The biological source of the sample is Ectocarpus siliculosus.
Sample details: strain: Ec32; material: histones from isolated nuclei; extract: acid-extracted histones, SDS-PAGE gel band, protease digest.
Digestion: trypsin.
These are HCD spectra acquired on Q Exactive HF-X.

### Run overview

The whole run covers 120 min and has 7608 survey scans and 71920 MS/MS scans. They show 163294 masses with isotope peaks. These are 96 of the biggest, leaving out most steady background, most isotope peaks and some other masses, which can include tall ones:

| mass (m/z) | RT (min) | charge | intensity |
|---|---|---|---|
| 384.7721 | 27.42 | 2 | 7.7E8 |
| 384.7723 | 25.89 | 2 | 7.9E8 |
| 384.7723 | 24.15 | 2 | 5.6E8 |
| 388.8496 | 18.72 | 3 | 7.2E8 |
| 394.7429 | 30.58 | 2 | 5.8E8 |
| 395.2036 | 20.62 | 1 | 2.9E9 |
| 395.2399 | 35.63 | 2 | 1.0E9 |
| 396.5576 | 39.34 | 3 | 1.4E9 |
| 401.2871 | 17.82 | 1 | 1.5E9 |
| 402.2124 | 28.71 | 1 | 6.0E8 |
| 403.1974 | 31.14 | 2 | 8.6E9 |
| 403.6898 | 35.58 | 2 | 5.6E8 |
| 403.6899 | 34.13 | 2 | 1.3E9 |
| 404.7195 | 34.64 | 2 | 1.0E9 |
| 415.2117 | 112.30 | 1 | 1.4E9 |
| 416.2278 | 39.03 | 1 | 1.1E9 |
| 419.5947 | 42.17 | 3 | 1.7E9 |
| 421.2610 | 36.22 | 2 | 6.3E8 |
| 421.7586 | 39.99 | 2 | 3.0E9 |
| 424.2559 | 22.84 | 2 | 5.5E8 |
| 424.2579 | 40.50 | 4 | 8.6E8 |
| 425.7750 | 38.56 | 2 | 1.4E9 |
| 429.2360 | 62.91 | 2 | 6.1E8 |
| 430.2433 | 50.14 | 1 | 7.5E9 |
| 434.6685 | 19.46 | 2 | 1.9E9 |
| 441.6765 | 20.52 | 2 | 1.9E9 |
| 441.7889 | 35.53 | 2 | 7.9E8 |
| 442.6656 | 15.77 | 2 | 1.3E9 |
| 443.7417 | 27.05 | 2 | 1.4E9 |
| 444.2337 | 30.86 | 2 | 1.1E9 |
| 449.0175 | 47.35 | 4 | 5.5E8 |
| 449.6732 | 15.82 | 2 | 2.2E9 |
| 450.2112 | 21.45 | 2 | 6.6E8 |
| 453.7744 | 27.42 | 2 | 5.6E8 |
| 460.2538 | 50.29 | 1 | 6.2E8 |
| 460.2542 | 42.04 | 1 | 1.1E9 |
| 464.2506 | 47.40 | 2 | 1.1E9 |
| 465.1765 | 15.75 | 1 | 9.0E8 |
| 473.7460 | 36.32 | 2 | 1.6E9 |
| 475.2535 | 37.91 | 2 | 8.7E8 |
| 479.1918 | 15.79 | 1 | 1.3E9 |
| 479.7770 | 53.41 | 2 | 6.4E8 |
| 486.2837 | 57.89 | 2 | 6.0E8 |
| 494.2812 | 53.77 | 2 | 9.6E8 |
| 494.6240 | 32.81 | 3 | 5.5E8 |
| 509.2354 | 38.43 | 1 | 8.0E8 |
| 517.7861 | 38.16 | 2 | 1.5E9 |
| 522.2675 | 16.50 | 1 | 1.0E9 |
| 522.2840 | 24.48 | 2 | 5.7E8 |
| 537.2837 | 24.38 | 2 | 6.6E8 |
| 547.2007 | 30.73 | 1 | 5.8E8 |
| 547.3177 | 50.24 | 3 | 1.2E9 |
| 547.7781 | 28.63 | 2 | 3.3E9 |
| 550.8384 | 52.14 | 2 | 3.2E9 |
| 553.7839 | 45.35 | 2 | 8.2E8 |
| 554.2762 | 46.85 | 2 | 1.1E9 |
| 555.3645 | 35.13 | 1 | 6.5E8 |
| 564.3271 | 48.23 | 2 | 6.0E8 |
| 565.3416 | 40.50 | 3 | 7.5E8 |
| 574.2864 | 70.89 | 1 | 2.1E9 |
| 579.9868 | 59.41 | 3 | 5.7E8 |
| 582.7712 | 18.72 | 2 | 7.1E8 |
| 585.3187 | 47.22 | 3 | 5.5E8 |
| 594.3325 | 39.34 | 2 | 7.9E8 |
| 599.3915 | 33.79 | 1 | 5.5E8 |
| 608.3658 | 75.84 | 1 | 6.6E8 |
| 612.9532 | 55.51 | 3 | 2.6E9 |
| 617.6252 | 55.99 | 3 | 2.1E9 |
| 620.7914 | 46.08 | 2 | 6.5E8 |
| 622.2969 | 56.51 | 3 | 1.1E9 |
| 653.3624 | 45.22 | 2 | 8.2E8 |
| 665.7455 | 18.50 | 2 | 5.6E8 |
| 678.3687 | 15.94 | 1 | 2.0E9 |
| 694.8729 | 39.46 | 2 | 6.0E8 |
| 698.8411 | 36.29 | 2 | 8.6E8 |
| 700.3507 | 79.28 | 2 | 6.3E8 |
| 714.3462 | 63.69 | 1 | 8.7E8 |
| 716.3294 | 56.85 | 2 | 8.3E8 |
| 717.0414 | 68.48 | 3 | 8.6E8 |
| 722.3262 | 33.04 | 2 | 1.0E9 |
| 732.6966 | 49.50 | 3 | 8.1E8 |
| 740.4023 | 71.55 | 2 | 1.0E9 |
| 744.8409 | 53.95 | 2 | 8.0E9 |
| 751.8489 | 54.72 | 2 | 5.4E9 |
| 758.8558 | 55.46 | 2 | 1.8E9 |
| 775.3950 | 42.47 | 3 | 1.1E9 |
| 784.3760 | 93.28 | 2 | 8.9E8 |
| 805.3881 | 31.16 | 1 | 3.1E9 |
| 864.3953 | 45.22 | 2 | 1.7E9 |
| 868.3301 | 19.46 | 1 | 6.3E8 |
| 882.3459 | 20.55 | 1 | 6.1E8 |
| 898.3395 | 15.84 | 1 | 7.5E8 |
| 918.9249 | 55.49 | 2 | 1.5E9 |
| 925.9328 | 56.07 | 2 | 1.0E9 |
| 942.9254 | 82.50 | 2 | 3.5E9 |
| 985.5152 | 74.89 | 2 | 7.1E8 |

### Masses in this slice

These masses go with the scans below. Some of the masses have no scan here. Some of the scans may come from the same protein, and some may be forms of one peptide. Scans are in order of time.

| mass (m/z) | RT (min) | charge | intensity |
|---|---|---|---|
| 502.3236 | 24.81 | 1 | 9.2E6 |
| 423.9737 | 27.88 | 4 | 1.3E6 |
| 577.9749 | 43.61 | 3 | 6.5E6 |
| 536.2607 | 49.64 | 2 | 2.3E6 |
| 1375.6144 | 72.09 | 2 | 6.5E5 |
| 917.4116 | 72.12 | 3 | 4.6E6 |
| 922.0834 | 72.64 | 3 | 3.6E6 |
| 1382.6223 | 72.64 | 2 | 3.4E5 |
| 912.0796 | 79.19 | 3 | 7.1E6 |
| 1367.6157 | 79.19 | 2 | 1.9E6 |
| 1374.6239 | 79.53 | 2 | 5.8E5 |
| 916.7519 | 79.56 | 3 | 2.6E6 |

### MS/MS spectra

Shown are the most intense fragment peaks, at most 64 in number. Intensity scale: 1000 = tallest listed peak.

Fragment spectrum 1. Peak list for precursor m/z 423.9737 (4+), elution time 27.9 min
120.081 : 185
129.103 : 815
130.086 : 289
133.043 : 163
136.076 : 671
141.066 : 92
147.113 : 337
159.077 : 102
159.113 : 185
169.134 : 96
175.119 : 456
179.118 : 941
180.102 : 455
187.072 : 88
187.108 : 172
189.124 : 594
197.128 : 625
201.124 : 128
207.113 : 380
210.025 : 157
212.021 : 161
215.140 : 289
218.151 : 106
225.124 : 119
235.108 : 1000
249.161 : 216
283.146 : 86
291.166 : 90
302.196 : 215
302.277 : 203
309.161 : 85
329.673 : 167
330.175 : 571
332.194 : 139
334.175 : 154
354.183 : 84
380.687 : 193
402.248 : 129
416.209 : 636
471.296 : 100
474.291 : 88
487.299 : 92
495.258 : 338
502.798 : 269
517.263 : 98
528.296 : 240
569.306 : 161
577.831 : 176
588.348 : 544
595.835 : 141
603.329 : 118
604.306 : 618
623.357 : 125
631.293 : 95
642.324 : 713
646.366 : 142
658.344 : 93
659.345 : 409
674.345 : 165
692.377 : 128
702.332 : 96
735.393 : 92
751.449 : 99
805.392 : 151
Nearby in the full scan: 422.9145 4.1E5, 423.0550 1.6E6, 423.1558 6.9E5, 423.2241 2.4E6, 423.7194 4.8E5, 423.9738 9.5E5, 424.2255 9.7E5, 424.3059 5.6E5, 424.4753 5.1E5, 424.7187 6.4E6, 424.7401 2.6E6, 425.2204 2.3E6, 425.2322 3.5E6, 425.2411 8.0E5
Best candidate: QLC(+57.02)TGEGPVKGFKGSK
Confidence: high
Source protein: Peptidyl-prolyl cis-trans isomerase (Esi_0107_0076, D7FHE4)
Identified fragments:
y1-H2O	129.10
y1	147.11
y1-NH3	130.09
y10^2+	502.80
imm. F	120.08
imm. C(cam)	133.04
y13^2+	646.37
y12^2+	595.84
y6	623.36
b2-NH3	225.12
y7	751.45
y3	291.17
y9^2+	474.29

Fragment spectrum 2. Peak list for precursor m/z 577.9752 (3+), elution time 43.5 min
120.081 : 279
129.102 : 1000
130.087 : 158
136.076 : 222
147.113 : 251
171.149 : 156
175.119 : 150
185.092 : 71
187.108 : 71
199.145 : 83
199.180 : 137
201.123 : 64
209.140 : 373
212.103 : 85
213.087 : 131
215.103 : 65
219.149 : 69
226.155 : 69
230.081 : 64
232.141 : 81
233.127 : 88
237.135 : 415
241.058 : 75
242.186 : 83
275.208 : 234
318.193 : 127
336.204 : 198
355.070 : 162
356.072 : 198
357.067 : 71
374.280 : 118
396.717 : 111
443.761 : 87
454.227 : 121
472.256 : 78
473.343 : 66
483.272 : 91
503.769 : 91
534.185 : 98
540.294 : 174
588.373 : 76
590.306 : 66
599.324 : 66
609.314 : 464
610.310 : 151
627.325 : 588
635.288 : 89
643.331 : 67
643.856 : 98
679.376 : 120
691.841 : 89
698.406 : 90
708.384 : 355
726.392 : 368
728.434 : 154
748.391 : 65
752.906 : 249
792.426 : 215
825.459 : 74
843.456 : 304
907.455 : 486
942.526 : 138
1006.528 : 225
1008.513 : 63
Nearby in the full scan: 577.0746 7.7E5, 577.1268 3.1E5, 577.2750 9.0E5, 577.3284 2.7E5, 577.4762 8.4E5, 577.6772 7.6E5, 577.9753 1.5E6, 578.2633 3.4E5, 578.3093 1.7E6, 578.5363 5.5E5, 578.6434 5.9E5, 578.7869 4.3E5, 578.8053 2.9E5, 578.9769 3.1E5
Best candidate: HVVFGSVVDGM(+15.99)DVVKK
Confidence: very high
Source protein: Peptidyl-prolyl cis-trans isomerase (Esi_0107_0076, D7FHE4)
Identified fragments:
y1-H2O	129.10
b6	627.33
y8	907.46
b6-H2O	609.31
b2	237.14
a2	209.14
b7	726.39
b7-H2O	708.38
y8-CH4SO	843.46
imm. F	120.08
y1	147.11
y2	275.21
y9	1006.53
y7	792.43
b3	336.20
b5	540.29
y1-NH3	130.09
VV-CO internal	171.15
y7-CH4SO	728.43
y9-CH4SO	942.53
b3-H2O	318.19
y8^2+	454.23
y3	374.28
y7^2+	396.72
y9^2+	503.77
b4	483.27
VV internal	199.15
y5	588.37
b8	825.46
SV internal	187.11
y4	473.34
VD internal	215.10
y14^2+	748.39

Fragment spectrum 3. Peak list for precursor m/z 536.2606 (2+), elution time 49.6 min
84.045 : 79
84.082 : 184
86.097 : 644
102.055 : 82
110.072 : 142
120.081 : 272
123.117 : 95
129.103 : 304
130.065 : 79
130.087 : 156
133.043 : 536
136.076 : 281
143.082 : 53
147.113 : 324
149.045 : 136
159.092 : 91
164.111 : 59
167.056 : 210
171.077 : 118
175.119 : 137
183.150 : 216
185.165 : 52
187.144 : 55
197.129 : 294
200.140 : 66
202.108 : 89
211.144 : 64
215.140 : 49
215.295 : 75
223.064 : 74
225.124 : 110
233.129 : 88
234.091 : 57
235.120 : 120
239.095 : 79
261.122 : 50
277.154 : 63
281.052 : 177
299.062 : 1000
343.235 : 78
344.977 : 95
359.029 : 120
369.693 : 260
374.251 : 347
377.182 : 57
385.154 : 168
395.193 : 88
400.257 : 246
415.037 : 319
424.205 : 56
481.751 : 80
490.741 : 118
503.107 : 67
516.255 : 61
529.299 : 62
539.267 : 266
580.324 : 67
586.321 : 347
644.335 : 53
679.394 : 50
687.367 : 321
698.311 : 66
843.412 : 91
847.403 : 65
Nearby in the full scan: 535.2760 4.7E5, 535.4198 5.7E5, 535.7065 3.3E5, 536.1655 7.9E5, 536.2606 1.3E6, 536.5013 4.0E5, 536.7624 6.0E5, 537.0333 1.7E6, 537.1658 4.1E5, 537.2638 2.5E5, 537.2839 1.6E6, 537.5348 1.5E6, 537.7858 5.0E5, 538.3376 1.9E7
Best candidate: (-17.03)-QLC(+57.02)TGEGPVK
Confidence: very high
Source protein: Peptidyl-prolyl cis-trans isomerase (Esi_0107_0076, D7FHE4)
Identified fragments:
imm. L/I	86.10
imm. C(cam)	133.04
y6	586.32
y1	147.11
y7	687.37
y1-H2O	129.10
a2	197.13
y4	400.26
imm. K-NH3	84.08
b3	385.15
y1-NH3	130.09
b2	225.12
imm. E	102.06
a1	84.05
y3	343.24
y8	847.40
y5	529.30
y8^2+	424.21

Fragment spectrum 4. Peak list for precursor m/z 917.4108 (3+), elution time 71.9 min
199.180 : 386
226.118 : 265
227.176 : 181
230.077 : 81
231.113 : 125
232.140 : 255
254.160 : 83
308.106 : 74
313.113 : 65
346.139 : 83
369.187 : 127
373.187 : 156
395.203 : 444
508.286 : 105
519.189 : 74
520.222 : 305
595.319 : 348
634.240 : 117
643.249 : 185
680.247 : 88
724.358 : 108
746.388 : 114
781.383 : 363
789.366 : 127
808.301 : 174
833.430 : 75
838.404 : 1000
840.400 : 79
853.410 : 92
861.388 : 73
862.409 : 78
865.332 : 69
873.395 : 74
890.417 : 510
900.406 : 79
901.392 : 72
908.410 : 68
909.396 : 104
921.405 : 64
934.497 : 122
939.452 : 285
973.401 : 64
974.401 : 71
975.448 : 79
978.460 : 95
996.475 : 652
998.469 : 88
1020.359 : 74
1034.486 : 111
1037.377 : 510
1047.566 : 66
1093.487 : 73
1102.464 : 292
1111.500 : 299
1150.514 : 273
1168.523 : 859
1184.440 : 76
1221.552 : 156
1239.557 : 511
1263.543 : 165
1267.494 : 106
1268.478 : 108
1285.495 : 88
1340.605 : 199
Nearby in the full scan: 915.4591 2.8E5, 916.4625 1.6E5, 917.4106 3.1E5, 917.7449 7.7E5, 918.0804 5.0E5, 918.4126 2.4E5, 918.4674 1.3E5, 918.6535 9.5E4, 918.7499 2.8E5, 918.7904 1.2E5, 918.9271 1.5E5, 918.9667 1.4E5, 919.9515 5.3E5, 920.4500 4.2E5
Best candidate: IIPQFM(+15.99)C(+57.02)QGGDFTAGDGTGGESIYGR
Confidence: very high
Source protein: Peptidyl-prolyl cis-trans isomerase (Esi_0107_0076, D7FHE4)
Identified fragments:
y8	838.40
y12	1168.52
y10	996.48
y13	1239.56
y3	395.20
a2	199.18
y7	781.38
y5	595.32
PQFM(+15.99) internal	520.22
y11	1111.50
y9	939.45
y12-H2O	1150.51
PQ internal	226.12
y2	232.14
y14	1340.61
b2	227.18
b11	1263.54
PQF internal	373.19
y13-H2O	1221.55
b6	746.39
b8	1034.49
y6	724.36
y4	508.29
y10-H2O	978.46
PQFM(+15.99)C(+57.02) internal	680.25
GGD internal	230.08
y11-H2O	1093.49

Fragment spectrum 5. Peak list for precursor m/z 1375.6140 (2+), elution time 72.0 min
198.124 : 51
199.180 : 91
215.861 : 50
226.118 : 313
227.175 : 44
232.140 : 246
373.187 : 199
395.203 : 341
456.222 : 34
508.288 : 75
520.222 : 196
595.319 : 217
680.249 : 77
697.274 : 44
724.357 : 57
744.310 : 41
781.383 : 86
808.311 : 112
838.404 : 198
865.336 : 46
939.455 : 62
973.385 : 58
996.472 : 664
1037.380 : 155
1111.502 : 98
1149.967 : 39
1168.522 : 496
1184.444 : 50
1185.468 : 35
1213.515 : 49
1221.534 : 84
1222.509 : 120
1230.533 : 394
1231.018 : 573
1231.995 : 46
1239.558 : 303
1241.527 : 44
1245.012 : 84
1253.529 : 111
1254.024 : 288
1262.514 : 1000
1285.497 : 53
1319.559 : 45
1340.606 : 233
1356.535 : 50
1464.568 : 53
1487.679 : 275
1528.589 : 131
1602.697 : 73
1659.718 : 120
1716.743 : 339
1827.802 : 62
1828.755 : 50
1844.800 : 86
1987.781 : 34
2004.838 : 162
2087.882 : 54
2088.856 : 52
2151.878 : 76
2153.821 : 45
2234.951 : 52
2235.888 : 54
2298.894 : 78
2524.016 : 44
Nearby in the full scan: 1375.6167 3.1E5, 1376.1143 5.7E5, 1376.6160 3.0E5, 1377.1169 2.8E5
Same neutral mass as scan 4, at another charge and at about the same time. The peaks in common include that scan's y7, y8, y9, y10, y11, y12, y13 and y14.
Best candidate: IIPQFM(+15.99)C(+57.02)QGGDFTAGDGTGGESIYGR
Confidence: very high
Source protein: Peptidyl-prolyl cis-trans isomerase (Esi_0107_0076, D7FHE4)
Identified fragments:
y24^2+	1262.51
y10	996.47
y12	1168.52
y24-CH4SO^2+	1230.53
y3	395.20
y18	1716.74
PQ internal	226.12
y13	1239.56
y24-NH3^2+	1254.02
y15	1487.68
y2	232.14
y14	1340.61
y5	595.32
PQF internal	373.19
y8	838.40
PQFM(+15.99) internal	520.22
y20	2004.84
y17	1659.72
PQFM(+15.99)C(+57.02)Q internal	808.31
y24-H2O^2+	1253.53
y11	1111.50
a2	199.18
y19	1844.80
y7	781.38
y13-H2O	1221.53
PQFM(+15.99)C(+57.02) internal	680.25
y21	2151.88
y4	508.29
y16	1602.70
y9	939.46
y6	724.36
y21-CH4SO	2087.88
y22-CH4SO	2234.95
PQ-CO internal	198.12
b2	227.18
y24	2524.02
y22^2+	1149.97
y20-NH3	1987.78

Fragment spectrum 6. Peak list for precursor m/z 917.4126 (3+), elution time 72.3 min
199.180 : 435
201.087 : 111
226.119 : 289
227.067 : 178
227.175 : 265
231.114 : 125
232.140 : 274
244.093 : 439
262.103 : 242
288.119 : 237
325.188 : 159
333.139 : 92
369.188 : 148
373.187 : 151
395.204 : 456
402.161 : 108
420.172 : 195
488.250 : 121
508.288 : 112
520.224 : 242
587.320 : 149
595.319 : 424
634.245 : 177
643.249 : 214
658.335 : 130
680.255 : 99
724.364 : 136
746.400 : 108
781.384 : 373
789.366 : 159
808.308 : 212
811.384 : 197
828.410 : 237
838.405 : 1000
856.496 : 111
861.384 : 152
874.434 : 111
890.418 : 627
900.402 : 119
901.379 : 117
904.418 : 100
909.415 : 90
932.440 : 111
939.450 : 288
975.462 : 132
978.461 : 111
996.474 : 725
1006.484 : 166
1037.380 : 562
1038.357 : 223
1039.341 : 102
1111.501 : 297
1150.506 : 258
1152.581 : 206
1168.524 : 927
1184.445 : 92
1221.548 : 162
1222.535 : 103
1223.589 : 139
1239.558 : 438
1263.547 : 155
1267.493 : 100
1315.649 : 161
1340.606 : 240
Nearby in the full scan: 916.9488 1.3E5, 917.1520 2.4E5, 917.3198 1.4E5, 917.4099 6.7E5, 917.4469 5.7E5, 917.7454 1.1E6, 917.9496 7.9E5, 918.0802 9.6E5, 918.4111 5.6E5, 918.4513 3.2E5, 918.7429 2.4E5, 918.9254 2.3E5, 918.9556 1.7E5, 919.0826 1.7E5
The same neutral mass as scan 5, in a different charge state and at about the same time. The peaks in common include that scan's y7, y8, y9, y10, y11, y12, y13 and y14.
Best candidate: IIPQFM(+15.99)C(+57.02)QGGDFTAGDGTGGESIYGR
Confidence: very high
Source protein: Peptidyl-prolyl cis-trans isomerase (Esi_0107_0076, D7FHE4)
Identified fragments:
y8	838.41
y12	1168.52
y10	996.47
y3	395.20
AGD internal	244.09
y13	1239.56
a2	199.18
y5	595.32
y7	781.38
y11	1111.50
PQ internal	226.12
y9	939.45
y2	232.14
b2	227.18
y12-H2O	1150.51
PQFM(+15.99) internal	520.22
y14	1340.61
PQFM(+15.99)C(+57.02)Q internal	808.31
y13-H2O	1221.55
b11	1263.55
PQF internal	373.19
y6	724.36
y4	508.29
y10-H2O	978.46
y13-NH3	1222.54
PQFM(+15.99)C(+57.02) internal	680.26

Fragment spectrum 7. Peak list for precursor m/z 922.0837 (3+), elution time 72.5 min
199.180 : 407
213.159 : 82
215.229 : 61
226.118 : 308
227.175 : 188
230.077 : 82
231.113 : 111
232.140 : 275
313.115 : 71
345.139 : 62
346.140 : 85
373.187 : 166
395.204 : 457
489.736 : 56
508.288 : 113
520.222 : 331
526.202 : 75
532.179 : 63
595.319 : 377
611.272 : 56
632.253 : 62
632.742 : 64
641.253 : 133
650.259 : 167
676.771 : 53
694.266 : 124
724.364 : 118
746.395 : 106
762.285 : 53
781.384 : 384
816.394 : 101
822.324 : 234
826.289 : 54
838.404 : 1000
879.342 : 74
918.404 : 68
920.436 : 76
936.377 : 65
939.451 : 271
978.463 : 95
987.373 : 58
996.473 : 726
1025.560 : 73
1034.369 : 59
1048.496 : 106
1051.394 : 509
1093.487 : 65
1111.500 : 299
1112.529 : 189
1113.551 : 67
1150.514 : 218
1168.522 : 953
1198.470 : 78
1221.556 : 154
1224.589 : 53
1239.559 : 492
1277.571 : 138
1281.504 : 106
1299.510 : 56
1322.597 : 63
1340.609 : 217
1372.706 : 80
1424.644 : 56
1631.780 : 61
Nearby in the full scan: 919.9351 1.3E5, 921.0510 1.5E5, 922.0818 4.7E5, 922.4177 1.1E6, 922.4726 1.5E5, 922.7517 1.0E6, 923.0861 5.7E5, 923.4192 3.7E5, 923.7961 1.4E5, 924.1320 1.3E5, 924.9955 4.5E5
Relative to scan 6, the neutral mass is about 14.01 Da heavier. The peaks in common include scan 6's y7, y8, y9, y10, y11, y12, y13 and y14. Moved by the same mass: scan 6's b11 to 1277.57.
Best candidate: IIPQFM(+15.99)C(+71.04)QGGDFTAGDGTGGESIYGR
Confidence: high
Source protein: Peptidyl-prolyl cis-trans isomerase (Esi_0107_0076, D7FHE4)
Identified fragments:
y8	838.40
y12	1168.52
y10	996.47
y13	1239.56
y3	395.20
a2	199.18
y7	781.38
y5	595.32
PQFM(+15.99) internal	520.22
PQ internal	226.12
y11	1111.50
y2	232.14
y9	939.45
PQFM(+15.99)C(+71.04)Q internal	822.32
y12-H2O	1150.51
y14	1340.61
b2	227.18
PQF internal	373.19
y13-H2O	1221.56
b11	1277.57
PQFM(+15.99)C(+71.04) internal	694.27
y6	724.36
y4	508.29
b8	1048.50
b6	746.40
y10-H2O	978.46
GGD internal	230.08
b7	920.44
y11-H2O	1093.49
y14-H2O	1322.60
TAGD internal	345.14
b12	1424.64
y13-H2O^2+	611.27
y10-H2O^2+	489.74

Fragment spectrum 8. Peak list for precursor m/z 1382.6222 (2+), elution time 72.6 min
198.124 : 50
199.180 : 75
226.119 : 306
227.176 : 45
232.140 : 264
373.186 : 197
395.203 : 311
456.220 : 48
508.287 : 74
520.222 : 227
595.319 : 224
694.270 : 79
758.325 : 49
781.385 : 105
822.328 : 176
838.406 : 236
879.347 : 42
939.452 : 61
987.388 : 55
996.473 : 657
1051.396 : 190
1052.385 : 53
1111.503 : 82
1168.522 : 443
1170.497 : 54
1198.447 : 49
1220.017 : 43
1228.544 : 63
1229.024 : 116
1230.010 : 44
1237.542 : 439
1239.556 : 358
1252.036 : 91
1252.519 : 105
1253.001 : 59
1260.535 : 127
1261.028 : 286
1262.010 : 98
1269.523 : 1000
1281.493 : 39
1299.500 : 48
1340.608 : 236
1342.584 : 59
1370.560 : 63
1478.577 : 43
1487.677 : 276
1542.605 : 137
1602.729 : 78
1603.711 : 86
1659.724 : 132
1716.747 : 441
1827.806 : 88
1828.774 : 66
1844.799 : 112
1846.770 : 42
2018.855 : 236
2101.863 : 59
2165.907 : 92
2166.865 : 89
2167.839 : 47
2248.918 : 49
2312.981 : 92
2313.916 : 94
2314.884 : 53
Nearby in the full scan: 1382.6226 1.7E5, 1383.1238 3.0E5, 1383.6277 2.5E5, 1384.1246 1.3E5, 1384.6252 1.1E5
Same neutral mass as scan 7, at another charge and at about the same time. Shared peaks include that scan's y7, y8, y9, y10, y11, y12, y13 and y14.
Best candidate: IIPQFM(+15.99)C(+71.04)QGGDFTAGDGTGGESIYGR
Confidence: high
Source protein: Peptidyl-prolyl cis-trans isomerase (Esi_0107_0076, D7FHE4)
Identified fragments:
y10	996.47
y12	1168.52
y18	1716.75
y13	1239.56
y3	395.20
PQ internal	226.12
y24-NH3^2+	1261.03
y15	1487.68
y2	232.14
y8	838.41
y20	2018.86
y14	1340.61
PQFM(+15.99) internal	520.22
y5	595.32
PQF internal	373.19
PQFM(+15.99)C(+71.04)Q internal	822.33
y17	1659.72
b11-NH3	1260.54
y19	1844.80
y7	781.39
y11	1111.50
PQFM(+15.99)C(+71.04) internal	694.27
a2	199.18
y4	508.29
y9	939.45
PQ-CO internal	198.12
b2	227.18

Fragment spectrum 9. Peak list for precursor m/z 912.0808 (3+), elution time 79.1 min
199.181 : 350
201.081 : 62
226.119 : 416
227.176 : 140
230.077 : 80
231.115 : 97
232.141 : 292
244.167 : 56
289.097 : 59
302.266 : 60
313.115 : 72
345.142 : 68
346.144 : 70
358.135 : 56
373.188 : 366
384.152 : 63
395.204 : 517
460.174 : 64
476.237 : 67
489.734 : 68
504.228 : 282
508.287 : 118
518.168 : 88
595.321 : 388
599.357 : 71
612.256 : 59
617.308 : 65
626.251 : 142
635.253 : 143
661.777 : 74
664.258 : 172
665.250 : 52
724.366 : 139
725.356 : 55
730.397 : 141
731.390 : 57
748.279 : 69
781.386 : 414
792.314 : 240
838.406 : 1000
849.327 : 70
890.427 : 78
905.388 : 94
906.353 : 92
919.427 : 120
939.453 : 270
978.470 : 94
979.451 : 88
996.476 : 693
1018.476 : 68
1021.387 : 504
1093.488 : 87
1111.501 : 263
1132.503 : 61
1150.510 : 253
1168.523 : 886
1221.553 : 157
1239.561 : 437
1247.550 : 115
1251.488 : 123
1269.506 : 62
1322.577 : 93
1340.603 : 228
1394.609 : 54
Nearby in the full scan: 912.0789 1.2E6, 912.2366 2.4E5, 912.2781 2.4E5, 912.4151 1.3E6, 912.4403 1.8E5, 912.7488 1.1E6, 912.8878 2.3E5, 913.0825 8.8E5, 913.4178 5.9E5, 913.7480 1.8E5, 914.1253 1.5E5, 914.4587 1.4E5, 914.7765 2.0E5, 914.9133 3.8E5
Against scan 4, this peptide measures about 15.99 Da lighter. Recurring here: scan 4's y7, y8, y9, y10, y11, y12, y13 and y14. Shifted by that mass: scan 4's b6 to 730.40, b11 to 1247.55.
Best candidate: IIPQFMC(+57.02)QGGDFTAGDGTGGESIYGR
Confidence: very high
Source protein: Peptidyl-prolyl cis-trans isomerase (Esi_0107_0076, D7FHE4)
Identified fragments:
y8	838.41
y12	1168.52
y10	996.48
y3	395.20
y13	1239.56
PQ internal	226.12
y7	781.39
y5	595.32
PQF internal	373.19
a2	199.18
y2	232.14
PQFM internal	504.23
y9	939.45
y11	1111.50
y12-H2O	1150.51
PQFMC(+57.02)Q internal	792.31
y14	1340.60
PQFMC(+57.02) internal	664.26
y13-H2O	1221.55
b6	730.40
b2	227.18
y6	724.37
y4	508.29
b11	1247.55
y10-H2O	978.47
y10-NH3	979.45
y11-H2O	1093.49
GGD internal	230.08
b7	890.43
b5	599.36
y10-H2O^2+	489.73
TAGD internal	345.14
C(+57.02)Q internal	289.10
QGGD internal	358.14

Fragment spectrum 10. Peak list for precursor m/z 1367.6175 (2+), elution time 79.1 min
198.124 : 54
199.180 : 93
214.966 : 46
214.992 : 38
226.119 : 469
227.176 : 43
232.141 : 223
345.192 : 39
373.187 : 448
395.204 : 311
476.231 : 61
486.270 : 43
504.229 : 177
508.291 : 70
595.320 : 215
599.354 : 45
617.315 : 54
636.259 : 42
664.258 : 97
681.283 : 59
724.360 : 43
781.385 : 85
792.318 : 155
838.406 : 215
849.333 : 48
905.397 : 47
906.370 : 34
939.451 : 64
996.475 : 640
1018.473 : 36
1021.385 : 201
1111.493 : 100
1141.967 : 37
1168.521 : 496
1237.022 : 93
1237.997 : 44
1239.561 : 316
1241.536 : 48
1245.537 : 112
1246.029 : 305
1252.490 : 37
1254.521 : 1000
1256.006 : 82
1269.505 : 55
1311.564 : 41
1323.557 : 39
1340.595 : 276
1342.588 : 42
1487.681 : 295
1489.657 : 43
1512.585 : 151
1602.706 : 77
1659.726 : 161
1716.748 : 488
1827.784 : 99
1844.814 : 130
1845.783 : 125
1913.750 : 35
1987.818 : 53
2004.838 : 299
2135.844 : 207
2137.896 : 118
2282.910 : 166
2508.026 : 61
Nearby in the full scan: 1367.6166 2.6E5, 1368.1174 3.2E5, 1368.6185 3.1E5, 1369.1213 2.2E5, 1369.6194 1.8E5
The same neutral mass as scan 9, at another charge and at about the same time. Recurring here: scan 9's y7, y8, y9, y10, y11, y12, y13 and y14.
Best candidate: IIPQFMC(+57.02)QGGDFTAGDGTGGESIYGR
Confidence: very high
Source protein: Peptidyl-prolyl cis-trans isomerase (Esi_0107_0076, D7FHE4)
Identified fragments:
y24^2+	1254.52
y10	996.48
y12	1168.52
y18	1716.75
PQ internal	226.12
PQF internal	373.19
y13	1239.56
y3	395.20
y24-NH3^2+	1246.03
y20	2004.84
y15	1487.68
y14	1340.60
y2	232.14
y5	595.32
y8	838.41
y21	2135.84
PQFM internal	504.23
y22	2282.91
y17	1659.73
PQFMC(+57.02)Q internal	792.32
y19	1844.81
y24-H2O^2+	1245.54
y11	1111.49
y19-NH3	1827.78
PQFMC(+57.02) internal	664.26
a2	199.18
y7	781.39
y16	1602.71
y4	508.29
y9	939.45
y24	2508.03
PQ-CO internal	198.12
y20-NH3	1987.82
b5	599.35
IPQF internal	486.27
y6	724.36
b2	227.18
y22^2+	1141.97
b8	1018.47

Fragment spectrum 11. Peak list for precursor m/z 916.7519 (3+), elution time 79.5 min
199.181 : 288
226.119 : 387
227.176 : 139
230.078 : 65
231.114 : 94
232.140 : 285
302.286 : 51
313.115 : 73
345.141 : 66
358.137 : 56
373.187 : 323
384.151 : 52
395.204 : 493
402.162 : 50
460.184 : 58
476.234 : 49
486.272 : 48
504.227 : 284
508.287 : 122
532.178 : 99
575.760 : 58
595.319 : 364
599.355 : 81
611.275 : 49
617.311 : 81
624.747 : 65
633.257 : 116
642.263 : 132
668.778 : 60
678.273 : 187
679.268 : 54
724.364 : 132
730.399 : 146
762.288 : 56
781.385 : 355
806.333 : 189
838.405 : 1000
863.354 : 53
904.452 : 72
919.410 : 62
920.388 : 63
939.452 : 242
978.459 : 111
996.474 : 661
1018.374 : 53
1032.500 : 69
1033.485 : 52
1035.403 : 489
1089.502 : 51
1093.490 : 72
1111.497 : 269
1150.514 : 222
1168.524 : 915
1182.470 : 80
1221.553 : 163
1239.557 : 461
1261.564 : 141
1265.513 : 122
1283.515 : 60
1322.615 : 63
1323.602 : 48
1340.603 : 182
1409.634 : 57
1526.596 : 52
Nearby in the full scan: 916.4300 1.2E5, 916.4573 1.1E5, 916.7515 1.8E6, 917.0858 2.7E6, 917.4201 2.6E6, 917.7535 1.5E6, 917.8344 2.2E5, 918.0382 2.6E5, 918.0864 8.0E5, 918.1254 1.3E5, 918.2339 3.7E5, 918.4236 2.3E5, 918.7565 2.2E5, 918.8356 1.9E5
Compared with scan 9, this peptide measures about 14.01 Da heavier. Shared peaks include scan 9's y7, y8, y9, y10, y11, y12, y13 and y14. Shifted by that mass: that scan's b7 to 904.45, b11 to 1261.56.
Best candidate: IIPQFMC(+71.04)QGGDFTAGDGTGGESIYGR
Confidence: high
Source protein: Peptidyl-prolyl cis-trans isomerase (Esi_0107_0076, D7FHE4)
Identified fragments:
y8	838.41
y12	1168.52
y10	996.47
y3	395.20
y13	1239.56
PQ internal	226.12
y5	595.32
y7	781.39
PQF internal	373.19
a2	199.18
y2	232.14
PQFM internal	504.23
y11	1111.50
y9	939.45
y12-H2O	1150.51
PQFMC(+71.04)Q internal	806.33
PQFMC(+71.04) internal	678.27
y14	1340.60
y13-H2O	1221.55
b6	730.40
b11	1261.56
b2	227.18
y6	724.36
y4	508.29
y10-H2O	978.46
b5	599.36
b7	904.45
y11-H2O	1093.49
b8	1032.50
TAGD internal	345.14
GGD internal	230.08
y12-H2O^2+	575.76
QGGD internal	358.14
y13-H2O^2+	611.28
IPQF internal	486.27

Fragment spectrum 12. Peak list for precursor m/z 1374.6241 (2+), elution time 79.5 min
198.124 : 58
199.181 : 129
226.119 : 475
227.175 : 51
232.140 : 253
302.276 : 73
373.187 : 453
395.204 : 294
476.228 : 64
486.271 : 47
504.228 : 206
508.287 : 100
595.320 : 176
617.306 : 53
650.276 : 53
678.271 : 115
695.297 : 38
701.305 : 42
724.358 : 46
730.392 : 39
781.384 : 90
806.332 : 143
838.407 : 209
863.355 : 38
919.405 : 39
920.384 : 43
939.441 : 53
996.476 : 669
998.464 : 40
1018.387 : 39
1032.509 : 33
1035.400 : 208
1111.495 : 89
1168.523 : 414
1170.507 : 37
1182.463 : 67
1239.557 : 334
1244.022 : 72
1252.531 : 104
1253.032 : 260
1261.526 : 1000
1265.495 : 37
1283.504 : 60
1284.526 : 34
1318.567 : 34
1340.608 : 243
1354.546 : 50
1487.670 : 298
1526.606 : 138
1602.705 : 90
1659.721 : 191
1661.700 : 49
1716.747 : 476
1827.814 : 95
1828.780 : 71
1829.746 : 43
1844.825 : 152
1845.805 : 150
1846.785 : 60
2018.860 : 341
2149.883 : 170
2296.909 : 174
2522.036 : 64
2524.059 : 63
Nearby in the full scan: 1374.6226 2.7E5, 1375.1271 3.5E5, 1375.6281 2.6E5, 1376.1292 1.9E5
The same neutral mass as scan 11, at another charge and at about the same time. Shared peaks include scan 11's y7, y8, y9, y10, y11, y12, y13 and y14.
Best candidate: IIPQFMC(+71.04)QGGDFTAGDGTGGESIYGR
Confidence: high
Source protein: Peptidyl-prolyl cis-trans isomerase (Esi_0107_0076, D7FHE4)
Identified fragments:
y24^2+	1261.53
y10	996.48
y18	1716.75
PQ internal	226.12
PQF internal	373.19
y12	1168.52
y20	2018.86
y13	1239.56
y15	1487.67
y3	395.20
y24-NH3^2+	1253.03
y2	232.14
y14	1340.61
y8	838.41
PQFM internal	504.23
y17	1659.72
y5	595.32
y21	2149.88
y19	1844.83
PQFMC(+71.04)Q internal	806.33
a2	199.18
PQFMC(+71.04) internal	678.27
y24-H2O^2+	1252.53
y4	508.29
y16	1602.71
y7	781.38
y11	1111.50
PQ-CO internal	198.12
y9	939.44
b2	227.18
IPQF internal	486.27
y6	724.36
b6	730.39
b8	1032.51

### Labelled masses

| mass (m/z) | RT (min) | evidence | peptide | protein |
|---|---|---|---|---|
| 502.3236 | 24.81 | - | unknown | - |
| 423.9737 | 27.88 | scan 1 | QLC(+57.02)TGEGPVKGFKGSK | Peptidyl-prolyl cis-trans isomerase (D7FHE4) |
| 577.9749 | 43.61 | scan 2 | HVVFGSVVDGM(+15.99)DVVKK | Peptidyl-prolyl cis-trans isomerase (D7FHE4) |
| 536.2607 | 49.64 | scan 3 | (-17.03)-QLC(+57.02)TGEGPVK | Peptidyl-prolyl cis-trans isomerase (D7FHE4) |
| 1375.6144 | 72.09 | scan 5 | IIPQFM(+15.99)C(+57.02)QGGDFTAGDGTGGESIYGR | Peptidyl-prolyl cis-trans isomerase (D7FHE4) |
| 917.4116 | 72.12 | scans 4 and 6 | IIPQFM(+15.99)C(+57.02)QGGDFTAGDGTGGESIYGR | Peptidyl-prolyl cis-trans isomerase (D7FHE4) |
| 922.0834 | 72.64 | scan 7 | IIPQFM(+15.99)C(+71.04)QGGDFTAGDGTGGESIYGR | Peptidyl-prolyl cis-trans isomerase (D7FHE4) |
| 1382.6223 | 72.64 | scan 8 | IIPQFM(+15.99)C(+71.04)QGGDFTAGDGTGGESIYGR | Peptidyl-prolyl cis-trans isomerase (D7FHE4) |
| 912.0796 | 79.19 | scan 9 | IIPQFMC(+57.02)QGGDFTAGDGTGGESIYGR | Peptidyl-prolyl cis-trans isomerase (D7FHE4) |
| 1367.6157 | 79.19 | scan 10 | IIPQFMC(+57.02)QGGDFTAGDGTGGESIYGR | Peptidyl-prolyl cis-trans isomerase (D7FHE4) |
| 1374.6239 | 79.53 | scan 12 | IIPQFMC(+71.04)QGGDFTAGDGTGGESIYGR | Peptidyl-prolyl cis-trans isomerase (D7FHE4) |
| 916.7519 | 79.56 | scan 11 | IIPQFMC(+71.04)QGGDFTAGDGTGGESIYGR | Peptidyl-prolyl cis-trans isomerase (D7FHE4) |

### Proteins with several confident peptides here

- Scans 1, 2, 3, 4, 5, 6, 7, 8, 9, 10, 11 and 12: 4 peptides of Peptidyl-prolyl cis-trans isomerase (Esi_0107_0076, D7FHE4). These scans cover residues 53-68, 72-97 and 142-157 of its 180 residues.